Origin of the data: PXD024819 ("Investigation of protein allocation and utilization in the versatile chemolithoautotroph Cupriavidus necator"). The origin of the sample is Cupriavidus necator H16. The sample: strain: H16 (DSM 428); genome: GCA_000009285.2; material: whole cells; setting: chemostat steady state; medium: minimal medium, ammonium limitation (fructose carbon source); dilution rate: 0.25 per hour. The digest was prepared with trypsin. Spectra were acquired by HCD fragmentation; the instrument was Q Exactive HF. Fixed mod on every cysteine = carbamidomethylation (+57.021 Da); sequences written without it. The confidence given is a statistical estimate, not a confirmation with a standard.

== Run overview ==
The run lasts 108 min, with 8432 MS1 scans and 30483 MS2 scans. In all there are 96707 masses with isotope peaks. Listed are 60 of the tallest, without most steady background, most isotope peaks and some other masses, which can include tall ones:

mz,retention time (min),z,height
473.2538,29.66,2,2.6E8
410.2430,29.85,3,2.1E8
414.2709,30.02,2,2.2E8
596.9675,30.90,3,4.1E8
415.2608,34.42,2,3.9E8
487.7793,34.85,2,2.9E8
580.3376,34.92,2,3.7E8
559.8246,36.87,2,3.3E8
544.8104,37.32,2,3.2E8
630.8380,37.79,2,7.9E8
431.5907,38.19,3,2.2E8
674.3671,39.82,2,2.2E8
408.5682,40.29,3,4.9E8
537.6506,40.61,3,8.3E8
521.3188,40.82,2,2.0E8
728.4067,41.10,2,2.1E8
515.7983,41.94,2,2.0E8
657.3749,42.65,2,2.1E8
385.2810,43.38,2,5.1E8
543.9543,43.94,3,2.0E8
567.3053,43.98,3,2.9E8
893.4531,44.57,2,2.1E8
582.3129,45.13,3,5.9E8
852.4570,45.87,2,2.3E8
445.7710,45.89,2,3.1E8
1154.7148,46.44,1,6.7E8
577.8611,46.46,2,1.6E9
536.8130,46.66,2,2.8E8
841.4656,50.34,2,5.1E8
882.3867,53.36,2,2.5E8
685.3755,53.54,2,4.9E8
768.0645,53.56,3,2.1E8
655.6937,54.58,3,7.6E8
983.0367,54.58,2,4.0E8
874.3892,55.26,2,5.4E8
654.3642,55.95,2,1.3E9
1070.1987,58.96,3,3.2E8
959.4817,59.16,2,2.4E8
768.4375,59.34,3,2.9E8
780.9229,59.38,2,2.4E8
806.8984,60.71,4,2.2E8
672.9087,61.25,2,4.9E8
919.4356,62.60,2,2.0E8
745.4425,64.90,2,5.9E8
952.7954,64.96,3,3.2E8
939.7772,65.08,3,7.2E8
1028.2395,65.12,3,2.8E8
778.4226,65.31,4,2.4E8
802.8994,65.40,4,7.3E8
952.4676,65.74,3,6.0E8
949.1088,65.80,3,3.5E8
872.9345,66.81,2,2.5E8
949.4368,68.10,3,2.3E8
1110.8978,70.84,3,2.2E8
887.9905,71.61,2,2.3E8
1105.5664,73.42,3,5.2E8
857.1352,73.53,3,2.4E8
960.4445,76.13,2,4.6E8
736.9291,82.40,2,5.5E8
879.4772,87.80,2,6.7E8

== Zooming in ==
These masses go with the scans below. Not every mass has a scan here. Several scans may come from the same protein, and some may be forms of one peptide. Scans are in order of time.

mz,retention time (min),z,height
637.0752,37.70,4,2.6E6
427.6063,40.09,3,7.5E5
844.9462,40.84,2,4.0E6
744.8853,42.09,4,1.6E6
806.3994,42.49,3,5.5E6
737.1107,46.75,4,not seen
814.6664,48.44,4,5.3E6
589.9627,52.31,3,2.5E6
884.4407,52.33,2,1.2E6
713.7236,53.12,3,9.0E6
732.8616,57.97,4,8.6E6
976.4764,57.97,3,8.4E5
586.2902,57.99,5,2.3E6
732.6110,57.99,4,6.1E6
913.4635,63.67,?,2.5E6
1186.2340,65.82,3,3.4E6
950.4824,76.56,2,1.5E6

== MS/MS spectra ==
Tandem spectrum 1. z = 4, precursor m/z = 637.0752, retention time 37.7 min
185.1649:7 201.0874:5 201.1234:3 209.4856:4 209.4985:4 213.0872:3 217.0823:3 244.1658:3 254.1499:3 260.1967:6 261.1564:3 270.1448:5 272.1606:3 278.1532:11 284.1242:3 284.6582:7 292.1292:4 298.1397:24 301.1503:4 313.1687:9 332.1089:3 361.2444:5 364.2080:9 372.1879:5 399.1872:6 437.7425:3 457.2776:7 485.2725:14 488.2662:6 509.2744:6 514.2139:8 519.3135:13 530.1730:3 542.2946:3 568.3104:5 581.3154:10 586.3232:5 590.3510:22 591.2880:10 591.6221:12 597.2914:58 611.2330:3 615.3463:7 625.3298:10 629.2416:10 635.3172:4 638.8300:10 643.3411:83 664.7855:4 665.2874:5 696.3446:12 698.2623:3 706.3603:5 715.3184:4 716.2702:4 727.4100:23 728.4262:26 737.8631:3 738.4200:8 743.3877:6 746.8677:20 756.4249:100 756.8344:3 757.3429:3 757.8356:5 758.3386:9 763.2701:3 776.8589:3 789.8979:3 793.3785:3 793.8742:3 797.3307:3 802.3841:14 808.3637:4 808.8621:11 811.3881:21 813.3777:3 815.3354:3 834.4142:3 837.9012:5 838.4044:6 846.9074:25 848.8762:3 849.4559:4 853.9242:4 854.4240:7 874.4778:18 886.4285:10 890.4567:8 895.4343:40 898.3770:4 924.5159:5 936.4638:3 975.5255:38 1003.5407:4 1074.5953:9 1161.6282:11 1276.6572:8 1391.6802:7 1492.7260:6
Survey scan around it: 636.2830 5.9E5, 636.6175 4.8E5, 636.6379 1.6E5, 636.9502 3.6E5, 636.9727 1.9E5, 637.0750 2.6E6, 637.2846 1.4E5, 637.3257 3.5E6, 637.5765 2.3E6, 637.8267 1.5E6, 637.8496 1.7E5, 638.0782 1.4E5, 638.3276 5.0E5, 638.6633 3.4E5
Best hit: KGDAITGIPAETDDSVTFHAGTTLK (very high)
Source protein: Phosphoribosylamine--glycine ligase (purD, Q0KD60)
Explained peaks: 260.1967 (y2); 361.2444 (y3); 519.3135 (y5); 590.3510 (y6); 727.4100 (y7); 364.2080 (y7++); 874.4778 (y8); 437.7425 (y8++); 975.5255 (y9); 488.2662 (y9++); 1074.5953 (y10); 1161.6282 (y11); 581.3154 (y11++); 1276.6572 (y12); 638.8300 (y12++); 1391.6802 (y13); 696.3446 (y13++); 1492.7260 (y14); 746.8677 (y14++); 811.3881 (y15++); 846.9074 (y16++); 895.4343 (y17++); 597.2914 (y17+++); 301.1503 (b3); 372.1879 (b4); 485.2725 (b5); 586.3232 (b6); 643.3411 (b7); 756.4249 (b8); 924.5159 (b10); 635.3172 (b13++); 737.8631 (y14-H2O++); 802.3841 (y15-H2O++); 837.9012 (y16-H2O++); 886.4285 (y17-H2O++); 284.1242 (b3-NH3); 568.3104 (b6-H2O); 284.6582 (b6-H2O++); 625.3298 (b7-H2O); 313.1687 (b7-H2O++); 738.4200 (b8-H2O); 457.2776 (a5); 615.3463 (a7); 728.4262 (a8); 201.0874 (AE internal); 201.1234 (VT internal); 217.0823 (TD internal); 254.1499 (ITG-H2O internal); 272.1606 (ITG internal); 298.1397 (PAE internal); 332.1089 (TDD internal); 399.1872 (PAET internal); 514.2139 (PAETD internal); 629.2416 (PAETDD internal); 838.4044 (y16-H2O++ isotope)

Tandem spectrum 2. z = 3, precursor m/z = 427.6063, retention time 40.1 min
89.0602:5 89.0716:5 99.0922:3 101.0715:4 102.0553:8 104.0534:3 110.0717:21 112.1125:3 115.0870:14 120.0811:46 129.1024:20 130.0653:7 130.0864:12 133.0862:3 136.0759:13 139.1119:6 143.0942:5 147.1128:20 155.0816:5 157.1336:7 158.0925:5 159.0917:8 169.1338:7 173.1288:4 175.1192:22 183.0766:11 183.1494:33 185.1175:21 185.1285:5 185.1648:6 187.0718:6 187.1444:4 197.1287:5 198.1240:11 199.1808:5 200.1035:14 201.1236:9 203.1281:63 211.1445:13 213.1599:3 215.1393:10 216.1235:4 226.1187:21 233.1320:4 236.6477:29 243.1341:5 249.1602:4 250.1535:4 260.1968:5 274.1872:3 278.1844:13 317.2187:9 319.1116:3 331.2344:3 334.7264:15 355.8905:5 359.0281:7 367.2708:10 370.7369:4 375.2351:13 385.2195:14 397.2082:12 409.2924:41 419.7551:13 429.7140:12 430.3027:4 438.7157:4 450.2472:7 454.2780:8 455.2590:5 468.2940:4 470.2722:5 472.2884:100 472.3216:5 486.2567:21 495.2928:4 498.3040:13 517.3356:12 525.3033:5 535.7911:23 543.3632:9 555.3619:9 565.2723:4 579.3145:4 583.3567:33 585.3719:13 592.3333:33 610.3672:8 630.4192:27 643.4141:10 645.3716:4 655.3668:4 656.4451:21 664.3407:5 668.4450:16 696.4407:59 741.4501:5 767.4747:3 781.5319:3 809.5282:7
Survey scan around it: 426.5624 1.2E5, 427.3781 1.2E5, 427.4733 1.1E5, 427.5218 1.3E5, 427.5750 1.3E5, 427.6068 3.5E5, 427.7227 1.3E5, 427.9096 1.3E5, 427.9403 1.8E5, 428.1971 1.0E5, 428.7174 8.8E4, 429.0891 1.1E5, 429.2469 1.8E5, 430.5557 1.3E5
Best hit: ALREIILPTVR (very high)
Source protein: Phosphoribosylamine--glycine ligase (purD, Q0KD60)
Explained peaks: 175.1192 (y1); 274.1872 (y2); 375.2351 (y3); 472.2884 (y4); 236.6477 (y4++); 585.3719 (y5); 185.1285 (b2); 470.2722 (b4); 583.3567 (b5); 696.4407 (b6); 809.5282 (b7); 158.0925 (y1-NH3); 454.2780 (y4-H2O); 455.2590 (y4-NH3); 157.1336 (a2); 555.3619 (a5); 668.4450 (a6); 781.5319 (a7); 102.0553 (imm E)

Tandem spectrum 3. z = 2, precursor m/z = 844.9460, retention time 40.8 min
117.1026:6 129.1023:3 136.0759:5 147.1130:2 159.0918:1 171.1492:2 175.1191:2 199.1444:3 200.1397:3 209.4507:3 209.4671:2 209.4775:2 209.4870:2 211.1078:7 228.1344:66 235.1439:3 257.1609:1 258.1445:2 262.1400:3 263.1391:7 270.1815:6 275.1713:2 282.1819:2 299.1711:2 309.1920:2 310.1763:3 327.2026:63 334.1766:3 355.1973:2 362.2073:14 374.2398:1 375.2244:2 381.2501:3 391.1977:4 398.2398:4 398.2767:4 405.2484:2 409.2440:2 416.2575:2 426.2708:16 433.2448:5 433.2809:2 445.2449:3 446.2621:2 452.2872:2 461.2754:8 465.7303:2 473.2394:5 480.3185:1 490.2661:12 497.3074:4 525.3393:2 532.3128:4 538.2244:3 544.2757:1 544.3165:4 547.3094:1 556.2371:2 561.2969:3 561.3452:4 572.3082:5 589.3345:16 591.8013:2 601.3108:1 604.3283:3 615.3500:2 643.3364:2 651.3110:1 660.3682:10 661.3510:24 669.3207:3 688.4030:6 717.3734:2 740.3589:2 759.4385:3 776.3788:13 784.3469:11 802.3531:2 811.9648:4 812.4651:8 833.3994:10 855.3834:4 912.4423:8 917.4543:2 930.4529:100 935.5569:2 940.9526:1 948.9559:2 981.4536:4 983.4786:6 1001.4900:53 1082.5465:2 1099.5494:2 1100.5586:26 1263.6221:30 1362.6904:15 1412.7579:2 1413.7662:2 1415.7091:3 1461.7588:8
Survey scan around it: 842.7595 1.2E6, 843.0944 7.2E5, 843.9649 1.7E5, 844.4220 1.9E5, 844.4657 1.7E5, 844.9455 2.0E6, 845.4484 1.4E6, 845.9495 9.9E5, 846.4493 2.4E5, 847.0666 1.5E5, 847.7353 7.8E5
Best hit: VQVVYVAPGN[Deamidated]GGTALDK (very high)
Source protein: Phosphoribosylamine--glycine ligase (purD, Q0KD60)
Explained peaks: 147.1130 (y1); 262.1400 (y2); 375.2244 (y3); 446.2621 (y4); 547.3094 (y5); 604.3283 (y6); 661.3510 (y7); 776.3788 (y8); 833.3994 (y9); 930.4529 (y10); 465.7303 (y10++); 1001.4900 (y11); 1100.5586 (y12); 1263.6221 (y13); 1362.6904 (y14); 1461.7588 (y15); 228.1344 (b2); 327.2026 (b3); 426.2708 (b4); 589.3345 (b5); 688.4030 (b6); 759.4385 (b7); 129.1023 (y1-H2O); 643.3364 (y7-H2O); 912.4423 (y10-H2O); 983.4786 (y11-H2O); 1082.5465 (y12-H2O); 211.1078 (b2-NH3); 309.1920 (b3-H2O); 310.1763 (b3-NH3); 409.2440 (b4-NH3); 572.3082 (b5-NH3); 200.1397 (a2); 398.2767 (a4); 171.1492 (VV-CO internal); 199.1444 (VV internal); 235.1439 (VY-CO internal); 263.1391 (VY internal); 334.1766 (YVA internal); 362.2073 (VVY internal); 433.2448 (VYVA internal); 461.2754 (VVYV internal); 490.2661 (QVVY internal); 136.0759 (imm Y)

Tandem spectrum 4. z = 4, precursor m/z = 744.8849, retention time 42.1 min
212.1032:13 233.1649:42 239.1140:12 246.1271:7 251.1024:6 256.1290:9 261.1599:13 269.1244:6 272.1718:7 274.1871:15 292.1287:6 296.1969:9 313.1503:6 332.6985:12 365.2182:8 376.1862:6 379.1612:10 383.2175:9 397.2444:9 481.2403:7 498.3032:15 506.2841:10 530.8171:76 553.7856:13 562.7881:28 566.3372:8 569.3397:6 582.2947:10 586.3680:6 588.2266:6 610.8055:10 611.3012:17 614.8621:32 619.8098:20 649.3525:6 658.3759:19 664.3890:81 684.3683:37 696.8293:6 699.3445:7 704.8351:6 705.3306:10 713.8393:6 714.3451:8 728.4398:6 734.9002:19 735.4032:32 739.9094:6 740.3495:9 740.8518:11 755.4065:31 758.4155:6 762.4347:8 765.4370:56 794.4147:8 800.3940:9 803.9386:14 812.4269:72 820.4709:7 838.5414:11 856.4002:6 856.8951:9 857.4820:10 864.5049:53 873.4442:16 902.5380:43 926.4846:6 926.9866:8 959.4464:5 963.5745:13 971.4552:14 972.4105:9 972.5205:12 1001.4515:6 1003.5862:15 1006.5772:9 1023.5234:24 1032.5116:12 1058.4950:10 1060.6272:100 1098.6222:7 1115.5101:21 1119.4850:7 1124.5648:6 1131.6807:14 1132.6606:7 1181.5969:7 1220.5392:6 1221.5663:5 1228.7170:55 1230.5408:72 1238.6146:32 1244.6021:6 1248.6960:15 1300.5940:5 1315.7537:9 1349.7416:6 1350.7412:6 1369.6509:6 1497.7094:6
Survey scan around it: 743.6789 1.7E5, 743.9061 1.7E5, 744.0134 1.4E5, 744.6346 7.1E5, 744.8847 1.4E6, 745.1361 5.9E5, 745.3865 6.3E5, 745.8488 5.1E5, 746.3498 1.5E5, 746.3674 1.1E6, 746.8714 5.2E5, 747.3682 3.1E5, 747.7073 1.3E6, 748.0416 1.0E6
Best hit: RLLDADAGPNTGGMGAYSPAPVVTPALHAR via the M+1 peak (very high)
Source protein: Phosphoribosylamine--glycine ligase (purD, Q0KD60)
Explained peaks: 383.2175 (y3); 664.3890 (y6); 332.6985 (y6++); 765.4370 (y7); 864.5049 (y8); 963.5745 (y9); 1060.6272 (y10); 530.8171 (y10++); 566.3372 (y11++); 1228.7170 (y12); 614.8621 (y12++); 1315.7537 (y13); 658.3759 (y13++); 739.9094 (y14++); 803.9386 (y16++); 926.4846 (y19++); 498.3032 (b4); 569.3397 (b5); 684.3683 (b6); 755.4065 (b7); 812.4269 (b8); 1023.5234 (b10); 1124.5648 (b11); 562.7881 (b11++); 1181.5969 (b12); 1238.6146 (b13); 619.8098 (b13++); 1369.6509 (b14); 713.8393 (b15++); 1497.7094 (b16); 794.4147 (b8-H2O); 553.7856 (b11-H2O++); 582.2947 (b12-H2O++); 610.8055 (b13-H2O++); 611.3012 (b13-NH3++); 704.8351 (b15-H2O++); 705.3306 (b15-NH3++); 740.3495 (b16-H2O++); 740.8518 (b16-NH3++); 212.1032 (PN internal); 251.1024 (YS internal); 256.1290 (SPA internal); 269.1244 (GPN internal); 292.1287 (GAY internal); 296.1969 (PVV internal); 313.1503 (PNT internal); 365.2182 (PAPV internal); 379.1612 (GAYS internal); 397.2444 (PVVT internal); 714.3451 (b15++ isotope); 926.9866 (y19++ isotope)

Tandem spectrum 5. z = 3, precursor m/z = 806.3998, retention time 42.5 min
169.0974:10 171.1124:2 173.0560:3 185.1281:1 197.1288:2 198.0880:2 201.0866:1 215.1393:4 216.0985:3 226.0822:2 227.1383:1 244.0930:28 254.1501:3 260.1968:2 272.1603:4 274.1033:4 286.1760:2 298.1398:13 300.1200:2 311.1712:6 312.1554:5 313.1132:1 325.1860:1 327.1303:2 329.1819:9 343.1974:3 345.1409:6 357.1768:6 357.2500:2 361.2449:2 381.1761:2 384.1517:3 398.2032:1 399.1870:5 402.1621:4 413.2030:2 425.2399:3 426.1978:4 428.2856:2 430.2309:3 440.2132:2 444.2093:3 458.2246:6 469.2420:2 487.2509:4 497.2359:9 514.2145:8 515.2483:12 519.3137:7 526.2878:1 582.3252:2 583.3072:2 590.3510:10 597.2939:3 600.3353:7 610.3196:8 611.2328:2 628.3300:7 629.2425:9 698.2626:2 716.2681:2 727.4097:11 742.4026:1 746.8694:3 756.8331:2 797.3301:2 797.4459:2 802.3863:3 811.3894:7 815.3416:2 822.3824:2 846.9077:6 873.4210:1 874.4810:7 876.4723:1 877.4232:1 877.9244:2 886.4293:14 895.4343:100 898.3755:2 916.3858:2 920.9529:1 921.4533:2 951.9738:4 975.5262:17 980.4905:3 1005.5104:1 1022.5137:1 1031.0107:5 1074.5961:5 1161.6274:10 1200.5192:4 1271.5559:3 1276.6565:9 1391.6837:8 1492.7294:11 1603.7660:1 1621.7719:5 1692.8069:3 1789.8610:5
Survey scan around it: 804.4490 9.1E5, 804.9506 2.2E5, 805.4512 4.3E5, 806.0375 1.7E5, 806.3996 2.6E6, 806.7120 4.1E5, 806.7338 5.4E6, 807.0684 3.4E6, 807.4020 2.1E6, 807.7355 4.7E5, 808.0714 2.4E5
Compared with scan 1, the neutral mass is about 128.09 Da lighter. Shared peaks include scan 1's y11, y12, y13, y14, y14++, y15++, y16++ and y17++. Moved by the same mass: scan 1's b3 to 173.0560 (b2 here), b4 to 244.0930 (b3 here), b5 to 357.1768 (b4 here), b6 to 458.2246 (b5 here), b7 to 515.2483 (b6 here).
Best hit: GDAITGIPAETDDSVTFHAGTTLK (very high)
Source protein: Phosphoribosylamine--glycine ligase (purD, Q0KD60)
Explained peaks: 260.1968 (y2); 361.2449 (y3); 519.3137 (y5); 590.3510 (y6); 727.4097 (y7); 874.4810 (y8); 975.5262 (y9); 1074.5961 (y10); 1161.6274 (y11); 1276.6565 (y12); 1391.6837 (y13); 1492.7294 (y14); 746.8694 (y14++); 1621.7719 (y15); 811.3894 (y15++); 1692.8069 (y16); 846.9077 (y16++); 1789.8610 (y17); 895.4343 (y17++); 951.9738 (y18++); 980.4905 (y19++); 1031.0107 (y20++); 173.0560 (b2); 244.0930 (b3); 357.1768 (b4); 458.2246 (b5); 515.2483 (b6); 628.3300 (b7); 1603.7660 (y15-H2O); 802.3863 (y15-H2O++); 886.4293 (y17-H2O++); 226.0822 (b3-H2O); 440.2132 (b5-H2O); 497.2359 (b6-H2O); 610.3196 (b7-H2O); 216.0985 (a3); 329.1819 (a4); 430.2309 (a5); 487.2509 (a6); 600.3353 (a7); 169.0974 (PA internal); 171.1124 (GI internal); 185.1281 (AI internal); 197.1288 (IT-H2O internal); 201.0866 (AE internal); 215.1393 (IT internal); 254.1501 (ITG-H2O internal); 272.1603 (ITG internal); 286.1760 (AIT internal); 298.1398 (PAE internal); 343.1974 (AITG internal); 399.1870 (PAET internal); 514.2145 (PAETD internal); 629.2425 (PAETDD internal)

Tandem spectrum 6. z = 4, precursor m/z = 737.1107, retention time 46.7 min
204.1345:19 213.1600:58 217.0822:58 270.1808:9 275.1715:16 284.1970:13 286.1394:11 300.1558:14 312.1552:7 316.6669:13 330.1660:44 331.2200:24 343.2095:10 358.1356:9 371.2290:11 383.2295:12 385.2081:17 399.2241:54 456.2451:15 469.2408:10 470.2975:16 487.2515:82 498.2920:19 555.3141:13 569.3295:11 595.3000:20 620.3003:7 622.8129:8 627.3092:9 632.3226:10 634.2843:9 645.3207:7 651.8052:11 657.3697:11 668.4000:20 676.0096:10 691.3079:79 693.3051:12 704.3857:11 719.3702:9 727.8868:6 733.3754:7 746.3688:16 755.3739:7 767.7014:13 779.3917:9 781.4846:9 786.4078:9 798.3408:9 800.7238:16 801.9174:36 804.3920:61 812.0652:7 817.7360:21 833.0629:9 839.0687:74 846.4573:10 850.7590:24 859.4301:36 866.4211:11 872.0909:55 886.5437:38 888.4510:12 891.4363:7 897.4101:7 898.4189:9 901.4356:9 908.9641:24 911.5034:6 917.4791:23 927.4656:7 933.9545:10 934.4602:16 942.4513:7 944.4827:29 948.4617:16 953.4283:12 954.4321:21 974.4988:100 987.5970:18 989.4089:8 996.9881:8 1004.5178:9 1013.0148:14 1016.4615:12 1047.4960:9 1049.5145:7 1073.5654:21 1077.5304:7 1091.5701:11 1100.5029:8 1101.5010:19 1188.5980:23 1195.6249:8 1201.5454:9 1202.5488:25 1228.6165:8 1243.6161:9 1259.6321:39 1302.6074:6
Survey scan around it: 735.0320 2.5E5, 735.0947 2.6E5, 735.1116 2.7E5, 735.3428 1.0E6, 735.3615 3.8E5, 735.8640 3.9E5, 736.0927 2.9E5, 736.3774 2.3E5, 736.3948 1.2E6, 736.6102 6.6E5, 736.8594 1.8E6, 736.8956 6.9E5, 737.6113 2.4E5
Best hit: TDLVDVM[Oxidation]EHAVN[Deamidated]GKLDSIELDWDRR via the M+2 peak (moderate)
Source protein: Phosphoribosylamine--glycine ligase (purD, Q0KD60), if the peptide is right
Explained peaks: 331.2200 (y2); 632.3226 (y4); 316.6669 (y4++); 595.3000 (y9++); 801.9174 (y13++); 859.4301 (y14++); 908.9641 (y15++); 944.4827 (y16++); 1013.0148 (y17++); 1077.5304 (y18++); 767.7014 (y19+++); 800.7238 (y20+++); 839.0687 (y21+++); 872.0909 (y22+++); 217.0822 (b2); 330.1660 (b3); 312.1552 (b3-H2O); 691.3079 (b13-NH3++); 286.1394 (AVN[Deamidated] internal)

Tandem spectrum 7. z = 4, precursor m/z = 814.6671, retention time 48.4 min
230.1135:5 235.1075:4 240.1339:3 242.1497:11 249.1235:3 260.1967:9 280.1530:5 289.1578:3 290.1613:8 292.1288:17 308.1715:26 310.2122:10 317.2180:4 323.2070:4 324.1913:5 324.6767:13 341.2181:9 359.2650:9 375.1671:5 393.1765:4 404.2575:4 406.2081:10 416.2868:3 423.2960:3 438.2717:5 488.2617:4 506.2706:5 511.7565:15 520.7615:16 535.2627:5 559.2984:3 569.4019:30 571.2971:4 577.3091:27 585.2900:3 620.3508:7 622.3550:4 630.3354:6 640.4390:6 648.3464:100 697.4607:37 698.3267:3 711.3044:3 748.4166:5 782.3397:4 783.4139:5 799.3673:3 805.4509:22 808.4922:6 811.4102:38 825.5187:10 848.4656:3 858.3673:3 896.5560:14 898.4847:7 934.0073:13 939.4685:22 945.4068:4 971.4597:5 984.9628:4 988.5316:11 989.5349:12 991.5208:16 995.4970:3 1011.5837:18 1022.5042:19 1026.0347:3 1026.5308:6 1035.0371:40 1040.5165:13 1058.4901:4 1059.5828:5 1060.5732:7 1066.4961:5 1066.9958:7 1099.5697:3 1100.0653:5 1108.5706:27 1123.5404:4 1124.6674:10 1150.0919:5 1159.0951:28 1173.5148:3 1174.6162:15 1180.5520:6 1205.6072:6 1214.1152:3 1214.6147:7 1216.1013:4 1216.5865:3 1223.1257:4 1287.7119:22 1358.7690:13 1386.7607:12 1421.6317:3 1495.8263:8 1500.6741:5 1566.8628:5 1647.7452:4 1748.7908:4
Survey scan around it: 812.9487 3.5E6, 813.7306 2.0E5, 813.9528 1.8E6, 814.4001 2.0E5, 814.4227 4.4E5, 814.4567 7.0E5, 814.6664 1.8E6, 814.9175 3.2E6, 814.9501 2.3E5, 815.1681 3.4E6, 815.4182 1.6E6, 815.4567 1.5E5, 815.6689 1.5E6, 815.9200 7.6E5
Best hit: HGIPTAAYQTFSDATQAHAYIDAQGAPIVIK (very high)
Source protein: Phosphoribosylamine--glycine ligase (purD, Q0KD60)
Explained peaks: 260.1967 (y2); 359.2650 (y3); 569.4019 (y5); 640.4390 (y6); 697.4607 (y7); 825.5187 (y8); 896.5560 (y9); 1011.5837 (y10); 1124.6674 (y11); 1358.7690 (y13); 1495.8263 (y14); 748.4166 (y14++); 1566.8628 (y15); 898.4847 (y17++); 934.0073 (y18++); 991.5208 (y19++); 1035.0371 (y20++); 1108.5706 (y21++); 1159.0951 (y22++); 1223.1257 (y23++); 308.1715 (b3); 506.2706 (b5); 577.3091 (b6); 289.1578 (b6++); 648.3464 (b7); 324.6767 (b7++); 811.4102 (b8); 406.2081 (b8++); 939.4685 (b9); 1040.5165 (b10); 520.7615 (b10++); 984.9628 (b19++); 1066.4961 (b20++); 1180.5520 (b22++); 808.4922 (y8-NH3); 1026.0347 (y20-H2O++); 1026.5308 (y20-NH3++); 1099.5697 (y21-H2O++); 1100.0653 (y21-NH3++); 1150.0919 (y22-H2O++); 1214.1152 (y23-H2O++); 1214.6147 (y23-NH3++); 290.1613 (b3-H2O); 488.2617 (b5-H2O); 559.2984 (b6-H2O); 280.1530 (b6-H2O++); 630.3354 (b7-H2O); 1022.5042 (b10-H2O); 511.7565 (b10-H2O++); 585.2900 (b11-H2O++); 620.3508 (a7); 783.4139 (a8); 230.1135 (QT internal); 235.1075 (AY internal); 249.1235 (TF internal); 292.1288 (YQ internal); 310.2122 (PIV internal); 375.1671 (YQT-H2O internal); 393.1765 (YQT internal); 423.2960 (PIVI internal); 1066.9958 (b20++ isotope)
Further peaks fit a co-eluting peptide: QIVLNAGEEASVVVAK (2+, m/z 813.96): 242.1497 (b2); 317.2180 (y3); 341.2181 (b3); 416.2868 (y4); 988.5316 (y10)

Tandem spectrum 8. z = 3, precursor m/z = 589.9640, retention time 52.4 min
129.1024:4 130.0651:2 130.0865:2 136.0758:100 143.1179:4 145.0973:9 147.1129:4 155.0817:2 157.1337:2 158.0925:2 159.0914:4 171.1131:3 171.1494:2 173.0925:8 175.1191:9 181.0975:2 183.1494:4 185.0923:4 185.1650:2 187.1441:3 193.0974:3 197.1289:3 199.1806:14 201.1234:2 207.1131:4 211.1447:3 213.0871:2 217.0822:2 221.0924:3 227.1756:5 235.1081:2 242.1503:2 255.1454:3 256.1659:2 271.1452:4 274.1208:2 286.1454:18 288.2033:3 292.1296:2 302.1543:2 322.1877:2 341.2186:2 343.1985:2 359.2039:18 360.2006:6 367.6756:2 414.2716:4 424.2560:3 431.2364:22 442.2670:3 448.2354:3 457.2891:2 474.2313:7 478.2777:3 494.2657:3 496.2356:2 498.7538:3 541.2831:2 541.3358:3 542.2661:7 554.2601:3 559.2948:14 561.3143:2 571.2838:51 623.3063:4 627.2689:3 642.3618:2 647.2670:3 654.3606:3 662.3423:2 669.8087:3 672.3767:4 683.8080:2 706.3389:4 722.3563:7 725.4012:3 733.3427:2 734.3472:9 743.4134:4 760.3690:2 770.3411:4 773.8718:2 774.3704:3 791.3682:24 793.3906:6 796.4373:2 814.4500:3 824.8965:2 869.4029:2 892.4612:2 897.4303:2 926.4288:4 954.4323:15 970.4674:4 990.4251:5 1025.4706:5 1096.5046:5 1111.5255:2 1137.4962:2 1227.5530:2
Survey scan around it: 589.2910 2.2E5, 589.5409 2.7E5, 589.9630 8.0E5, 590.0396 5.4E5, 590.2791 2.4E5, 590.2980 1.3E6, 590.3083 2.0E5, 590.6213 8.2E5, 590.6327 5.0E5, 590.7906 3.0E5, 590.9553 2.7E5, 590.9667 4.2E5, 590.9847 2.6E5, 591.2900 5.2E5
Best hit: TALGVVMAAYGYPDSPR (very high)
Source protein: Phosphoribosylamine--glycine ligase (purD, Q0KD60)
Explained peaks: 175.1191 (y1); 359.2039 (y3); 474.2313 (y4); 571.2838 (y5); 286.1454 (y5++); 734.3472 (y6); 367.6756 (y6++); 791.3682 (y7); 954.4323 (y8); 1025.4706 (y9); 1096.5046 (y10); 1227.5530 (y11); 173.0925 (b2); 343.1985 (b4); 442.2670 (b5); 541.3358 (b6); 672.3767 (b7); 743.4134 (b8); 814.4500 (b9); 158.0925 (y1-NH3); 255.1454 (y2-NH3); 554.2601 (y5-NH3); 733.3427 (y14-NH3++); 155.0817 (b2-H2O); 424.2560 (b5-H2O); 654.3606 (b7-H2O); 725.4012 (b8-H2O); 796.4373 (b9-H2O); 145.0973 (a2); 414.2716 (a5); 143.1179 (LG-CO internal); 171.1131 (LG internal); 185.0923 (SP internal); 193.0974 (YG-CO internal); 207.1131 (AY-CO internal); 213.0871 (PD internal); 221.0924 (YG internal); 235.1081 (AY internal); 242.1503 (ALG internal); 256.1659 (GVV internal); 274.1208 (MAA internal); 292.1296 (AYG internal); 302.1543 (VMA internal); 341.2186 (ALGV internal); 136.0758 (imm Y)

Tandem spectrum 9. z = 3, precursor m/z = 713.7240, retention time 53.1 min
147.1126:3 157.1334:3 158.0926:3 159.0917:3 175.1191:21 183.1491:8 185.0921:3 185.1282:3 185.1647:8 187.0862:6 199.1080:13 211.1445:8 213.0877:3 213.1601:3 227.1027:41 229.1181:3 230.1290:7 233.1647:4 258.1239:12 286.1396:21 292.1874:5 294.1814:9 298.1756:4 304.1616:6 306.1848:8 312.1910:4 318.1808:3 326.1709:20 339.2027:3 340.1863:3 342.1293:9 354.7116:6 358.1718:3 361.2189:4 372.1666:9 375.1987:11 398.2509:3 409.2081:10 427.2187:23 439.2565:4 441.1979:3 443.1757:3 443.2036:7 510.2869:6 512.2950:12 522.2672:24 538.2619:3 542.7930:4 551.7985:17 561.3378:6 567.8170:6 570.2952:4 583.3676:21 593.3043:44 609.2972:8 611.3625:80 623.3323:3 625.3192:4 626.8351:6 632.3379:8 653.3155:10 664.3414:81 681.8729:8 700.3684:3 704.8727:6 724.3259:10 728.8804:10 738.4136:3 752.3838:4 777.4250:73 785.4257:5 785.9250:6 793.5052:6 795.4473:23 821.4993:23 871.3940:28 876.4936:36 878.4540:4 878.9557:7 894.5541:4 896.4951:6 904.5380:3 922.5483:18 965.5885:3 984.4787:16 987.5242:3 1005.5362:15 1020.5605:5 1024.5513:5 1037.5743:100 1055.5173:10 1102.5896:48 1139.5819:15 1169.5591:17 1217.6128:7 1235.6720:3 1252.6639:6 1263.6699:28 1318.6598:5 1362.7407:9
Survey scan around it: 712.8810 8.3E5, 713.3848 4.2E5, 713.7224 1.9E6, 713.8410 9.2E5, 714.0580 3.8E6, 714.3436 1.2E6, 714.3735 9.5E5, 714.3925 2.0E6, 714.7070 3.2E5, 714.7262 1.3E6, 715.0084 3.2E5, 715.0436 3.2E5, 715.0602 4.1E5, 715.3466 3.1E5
Best hit: RLQNVPLTDPEVIAAFAER (very high)
Source protein: Phosphoribosylamine--glycine ligase (purD, Q0KD60)
Explained peaks: 175.1191 (y1); 304.1616 (y2); 375.1987 (y3); 522.2672 (y4); 593.3043 (y5); 664.3414 (y6); 777.4250 (y7); 876.4936 (y8); 1005.5362 (y9); 1102.5896 (y10); 551.7985 (y10++); 1217.6128 (y11); 1318.6598 (y12); 398.2509 (b3); 512.2950 (b4); 611.3625 (b5); 306.1848 (b5++); 354.7116 (b6++); 821.4993 (b7); 922.5483 (b8); 1037.5743 (b9); 567.8170 (b10++); 1263.6699 (b11); 632.3379 (b11++); 1362.7407 (b12); 681.8729 (b12++); 738.4136 (b13++); 158.0926 (y1-NH3); 358.1718 (y3-NH3); 987.5242 (y9-H2O); 542.7930 (y10-H2O++); 904.5380 (b8-H2O); 510.2869 (b9-H2O++); 623.3323 (b11-H2O++); 583.3676 (a5); 793.5052 (a7); 894.5541 (a8); 1235.6720 (a11); 157.1334 (IA-CO internal); 183.1491 (PL-CO internal); 185.0921 (DP-CO internal); 185.1282 (IA internal); 185.1647 (VI-CO internal); 199.1080 (PE-CO internal); 211.1445 (PL internal); 213.0877 (DP internal); 213.1601 (VI internal); 227.1027 (PE internal); 229.1181 (EV internal); 294.1814 (PLT-H2O internal); 312.1910 (PLT internal); 326.1709 (PEV internal); 342.1293 (DPE internal); 427.2187 (PLTD internal); 439.2565 (PEVI internal); 441.1979 (DPEV internal); 443.1757 (TDPE internal); 653.3155 (PLTDPE internal)
Further peaks fit a co-eluting peptide: GDLVGELGFIDQTPHSLSVR (3+, m/z 714.04): 286.1396 (b3); 361.2189 (y3); 561.3378 (y5); 795.4473 (y7); 896.4951 (y8); 1024.5513 (y9); 1139.5819 (y10); 1252.6639 (y11)

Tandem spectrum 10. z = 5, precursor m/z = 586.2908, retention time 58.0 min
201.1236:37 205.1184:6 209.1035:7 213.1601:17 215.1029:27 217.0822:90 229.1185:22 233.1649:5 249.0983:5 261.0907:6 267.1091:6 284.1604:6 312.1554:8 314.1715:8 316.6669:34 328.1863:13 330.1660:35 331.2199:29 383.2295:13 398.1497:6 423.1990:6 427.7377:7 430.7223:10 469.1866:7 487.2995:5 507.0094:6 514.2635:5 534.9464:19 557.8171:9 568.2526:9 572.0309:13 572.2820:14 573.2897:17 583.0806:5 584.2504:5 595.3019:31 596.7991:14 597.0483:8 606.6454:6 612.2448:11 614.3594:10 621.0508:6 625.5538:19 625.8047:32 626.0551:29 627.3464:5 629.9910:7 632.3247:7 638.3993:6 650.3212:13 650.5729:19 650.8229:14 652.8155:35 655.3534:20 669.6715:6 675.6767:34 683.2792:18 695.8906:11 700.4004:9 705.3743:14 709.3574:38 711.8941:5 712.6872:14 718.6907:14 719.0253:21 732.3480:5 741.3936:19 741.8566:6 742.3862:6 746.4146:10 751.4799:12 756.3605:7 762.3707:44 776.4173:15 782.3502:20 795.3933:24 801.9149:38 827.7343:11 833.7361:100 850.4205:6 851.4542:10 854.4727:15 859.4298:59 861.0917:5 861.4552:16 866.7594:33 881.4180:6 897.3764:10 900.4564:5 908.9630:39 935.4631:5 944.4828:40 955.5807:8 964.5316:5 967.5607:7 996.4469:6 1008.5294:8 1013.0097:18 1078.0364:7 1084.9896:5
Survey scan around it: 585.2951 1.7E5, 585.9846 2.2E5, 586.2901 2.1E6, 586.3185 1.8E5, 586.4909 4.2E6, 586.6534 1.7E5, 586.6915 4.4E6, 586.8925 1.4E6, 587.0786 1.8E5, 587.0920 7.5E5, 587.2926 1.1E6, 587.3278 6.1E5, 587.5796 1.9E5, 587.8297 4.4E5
Best hit: TDLVDVMEHAVN[Deamidated]GKLDSIELDWDRR (very high)
Source protein: Phosphoribosylamine--glycine ligase (purD, Q0KD60)
Explained peaks: 331.2199 (y2); 632.3247 (y4); 316.6669 (y4++); 430.7223 (y6++); 595.3019 (y9++); 652.8155 (y10++); 709.3574 (y11++); 801.9149 (y13++); 534.9464 (y13+++); 859.4298 (y14++); 573.2897 (y14+++); 908.9630 (y15++); 944.4828 (y16++); 629.9910 (y16+++); 1013.0097 (y17++); 675.6767 (y17+++); 718.6907 (y18+++); 762.3707 (y19+++); 795.3933 (y20+++); 833.7361 (y21+++); 866.7594 (y22+++); 217.0822 (b2); 330.1660 (b3); 850.4205 (y14-H2O++); 900.4564 (y15-NH3++); 312.1554 (b3-H2O); 756.3605 (b7-H2O); 201.1236 (SI internal); 209.1035 (HA internal); 213.1601 (LV internal); 215.1029 (VD internal); 229.1185 (DL internal); 249.0983 (EH-H2O internal); 261.0907 (ME internal); 267.1091 (EH internal); 314.1715 (VDV internal); 328.1863 (DLV internal); 398.1497 (MEH internal); 423.1990 (HAVN[Deamidated] internal); 469.1866 (MEHA internal); 719.0253 (y18+++ isotope)

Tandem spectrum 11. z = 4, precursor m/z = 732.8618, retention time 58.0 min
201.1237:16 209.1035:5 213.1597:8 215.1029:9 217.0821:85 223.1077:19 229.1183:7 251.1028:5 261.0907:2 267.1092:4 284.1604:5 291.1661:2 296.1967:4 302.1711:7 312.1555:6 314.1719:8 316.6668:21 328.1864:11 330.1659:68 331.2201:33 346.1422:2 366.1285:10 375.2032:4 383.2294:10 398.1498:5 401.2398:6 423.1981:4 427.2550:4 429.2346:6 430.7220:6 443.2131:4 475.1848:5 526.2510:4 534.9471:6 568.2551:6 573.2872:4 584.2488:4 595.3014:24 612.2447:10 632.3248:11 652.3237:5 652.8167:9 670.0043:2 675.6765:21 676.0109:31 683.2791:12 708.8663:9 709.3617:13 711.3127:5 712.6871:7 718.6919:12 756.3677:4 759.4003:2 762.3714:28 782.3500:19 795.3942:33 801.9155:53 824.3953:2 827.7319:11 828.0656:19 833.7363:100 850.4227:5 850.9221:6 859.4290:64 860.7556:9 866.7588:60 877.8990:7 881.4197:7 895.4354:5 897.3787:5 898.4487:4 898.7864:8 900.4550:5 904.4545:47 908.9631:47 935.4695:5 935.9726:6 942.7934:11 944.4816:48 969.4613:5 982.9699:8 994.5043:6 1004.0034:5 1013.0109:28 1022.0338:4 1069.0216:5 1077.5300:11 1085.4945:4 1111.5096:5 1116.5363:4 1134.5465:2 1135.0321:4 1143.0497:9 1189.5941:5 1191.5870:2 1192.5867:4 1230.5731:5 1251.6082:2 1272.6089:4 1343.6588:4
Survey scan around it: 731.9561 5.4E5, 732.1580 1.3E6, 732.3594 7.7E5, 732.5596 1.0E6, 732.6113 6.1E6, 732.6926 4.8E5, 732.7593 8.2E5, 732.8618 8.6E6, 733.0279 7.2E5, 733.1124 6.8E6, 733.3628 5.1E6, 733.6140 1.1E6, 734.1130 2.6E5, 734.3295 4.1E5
Best hit: TDLVDVMEHAVN[Deamidated]GKLDSIELDWDRR via the M+1 peak (high)
Source protein: Phosphoribosylamine--glycine ligase (purD, Q0KD60)
Explained peaks: 331.2201 (y2); 632.3248 (y4); 316.6668 (y4++); 430.7220 (y6++); 1189.5941 (y9); 595.3014 (y9++); 652.8167 (y10++); 709.3617 (y11++); 801.9155 (y13++); 534.9471 (y13+++); 859.4290 (y14++); 573.2872 (y14+++); 908.9631 (y15++); 944.4816 (y16++); 1013.0109 (y17++); 675.6765 (y17+++); 1077.5300 (y18++); 718.6919 (y18+++); 1143.0497 (y19++); 762.3714 (y19+++); 1192.5867 (y20++); 795.3942 (y20+++); 833.7363 (y21+++); 866.7588 (y22+++); 904.4545 (y23+++); 942.7934 (y24+++); 217.0821 (b2); 330.1659 (b3); 429.2346 (b4); 1111.5096 (b10); 828.0656 (b22+++); 850.4227 (y14-H2O++); 850.9221 (y14-NH3++); 900.4550 (y15-NH3++); 935.4695 (y16-H2O++); 935.9726 (y16-NH3++); 1004.0034 (y17-H2O++); 1069.0216 (y18-NH3++); 1134.5465 (y19-NH3++); 312.1555 (b3-H2O); 526.2510 (b5-H2O); 302.1711 (a3); 401.2398 (a4); 201.1237 (SI internal); 209.1035 (HA internal); 213.1597 (LV internal); 215.1029 (VD internal); 229.1183 (DL internal); 261.0907 (ME internal); 267.1092 (EH internal); 314.1719 (VDV internal); 328.1864 (DLV internal); 346.1422 (DVM internal); 398.1498 (MEH internal); 423.1981 (HAVN[Deamidated] internal); 427.2550 (LVDV internal); 443.2131 (DLVD internal); 475.1848 (DVME internal); 676.0109 (y17+++ isotope)

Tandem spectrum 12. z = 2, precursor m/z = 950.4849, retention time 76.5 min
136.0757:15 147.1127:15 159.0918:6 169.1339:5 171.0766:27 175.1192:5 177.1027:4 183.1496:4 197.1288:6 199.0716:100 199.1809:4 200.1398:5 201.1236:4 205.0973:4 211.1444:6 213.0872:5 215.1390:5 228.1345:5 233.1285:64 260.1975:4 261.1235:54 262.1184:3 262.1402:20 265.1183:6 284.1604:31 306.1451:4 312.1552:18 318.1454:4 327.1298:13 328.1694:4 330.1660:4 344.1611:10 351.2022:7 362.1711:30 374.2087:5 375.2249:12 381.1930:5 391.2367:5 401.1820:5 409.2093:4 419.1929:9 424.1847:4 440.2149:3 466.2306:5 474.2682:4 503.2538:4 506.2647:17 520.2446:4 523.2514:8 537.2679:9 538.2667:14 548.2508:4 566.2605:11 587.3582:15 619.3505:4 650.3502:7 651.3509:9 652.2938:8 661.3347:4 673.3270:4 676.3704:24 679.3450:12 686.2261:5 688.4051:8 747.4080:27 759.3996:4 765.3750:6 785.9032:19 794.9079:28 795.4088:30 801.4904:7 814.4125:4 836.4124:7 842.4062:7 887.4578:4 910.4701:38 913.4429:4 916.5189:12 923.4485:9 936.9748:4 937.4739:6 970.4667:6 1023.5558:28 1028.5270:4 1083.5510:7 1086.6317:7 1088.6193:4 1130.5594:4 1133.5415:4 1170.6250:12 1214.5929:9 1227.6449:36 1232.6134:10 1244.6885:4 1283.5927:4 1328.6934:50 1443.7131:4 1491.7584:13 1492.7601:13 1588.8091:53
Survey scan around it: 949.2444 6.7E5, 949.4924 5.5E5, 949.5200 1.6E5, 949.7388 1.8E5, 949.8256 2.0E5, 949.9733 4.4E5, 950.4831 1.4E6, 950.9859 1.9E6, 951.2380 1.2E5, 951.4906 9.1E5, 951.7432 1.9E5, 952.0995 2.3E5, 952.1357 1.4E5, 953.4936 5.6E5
Best hit: [Delta:H(2)C(2)]-DGIPYTGFLYAGLMIDK (high)
Source protein: Phosphoribosylamine--glycine ligase (purD, Q0KD60)
Explained peaks: 147.1127 (y1); 262.1402 (y2); 375.2249 (y3); 506.2647 (y4); 619.3505 (y5); 676.3704 (y6); 747.4080 (y7); 910.4701 (y8); 1023.5558 (y9); 1170.6250 (y10); 1227.6449 (y11); 1328.6934 (y12); 1491.7584 (y13); 1588.8091 (y14); 794.9079 (y14++); 199.0716 (b2); 312.1552 (b3); 409.2093 (b4); 785.9032 (y14-H2O++); 171.0766 (a2); 284.1604 (a3); 177.1027 (GF-CO internal); 183.1496 (IP-CO internal); 205.0973 (GF internal); 211.1444 (IP internal); 233.1285 (PY-CO internal); 261.1235 (PY internal); 265.1183 (YT internal); 306.1451 (TGF internal); 344.1611 (PYT-H2O internal); 362.1711 (PYT internal); 374.2087 (IPY internal); 419.1929 (PYTG internal); 566.2605 (PYTGF internal); 679.3450 (PYTGFL internal); 136.0757 (imm Y); 795.4088 (y14++ isotope); 1492.7601 (y13 isotope)

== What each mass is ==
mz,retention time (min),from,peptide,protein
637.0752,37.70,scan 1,KGDAITGIPAETDDSVTFHAGTTLK,purD
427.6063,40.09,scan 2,ALREIILPTVR,purD
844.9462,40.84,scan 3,VQVVYVAPGN[Deamidated]GGTALDK,purD
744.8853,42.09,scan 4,RLLDADAGPNTGGMGAYSPAPVVTPALHAR via the M+1 peak,purD
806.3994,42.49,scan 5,GDAITGIPAETDDSVTFHAGTTLK,purD
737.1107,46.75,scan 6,TDLVDVM[Oxidation]EHAVN[Deamidated]GKLDSIELDWDRR via the M+2 peak (uncertain),"purD, if the peptide is right"
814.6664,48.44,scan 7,HGIPTAAYQTFSDATQAHAYIDAQGAPIVIK,purD
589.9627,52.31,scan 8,TALGVVMAAYGYPDSPR,purD
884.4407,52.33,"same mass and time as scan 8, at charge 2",TALGVVMAAYGYPDSPR,purD
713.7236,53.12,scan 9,RLQNVPLTDPEVIAAFAER,purD
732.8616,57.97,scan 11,TDLVDVMEHAVN[Deamidated]GKLDSIELDWDRR via the M+1 peak,purD
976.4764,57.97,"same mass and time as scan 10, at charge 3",TDLVDVMEHAVN[Deamidated]GKLDSIELDWDRR,purD
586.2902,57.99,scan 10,TDLVDVMEHAVN[Deamidated]GKLDSIELDWDRR,purD
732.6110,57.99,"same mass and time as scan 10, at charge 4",TDLVDVMEHAVN[Deamidated]GKLDSIELDWDRR,purD
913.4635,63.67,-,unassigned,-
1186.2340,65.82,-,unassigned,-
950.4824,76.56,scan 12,[Delta:H(2)C(2)]-DGIPYTGFLYAGLMIDK,purD

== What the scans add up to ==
- Scans 1, 2, 3, 4, 5, 7, 8, 9, 10, 11 and 12: 10 peptides of Phosphoribosylamine--glycine ligase (purD, Q0KD60). These scans cover residues 25-60, 113-143, 215-255, 260-276 and 303-369 of its 422 residues. Scan 6 may belong here too.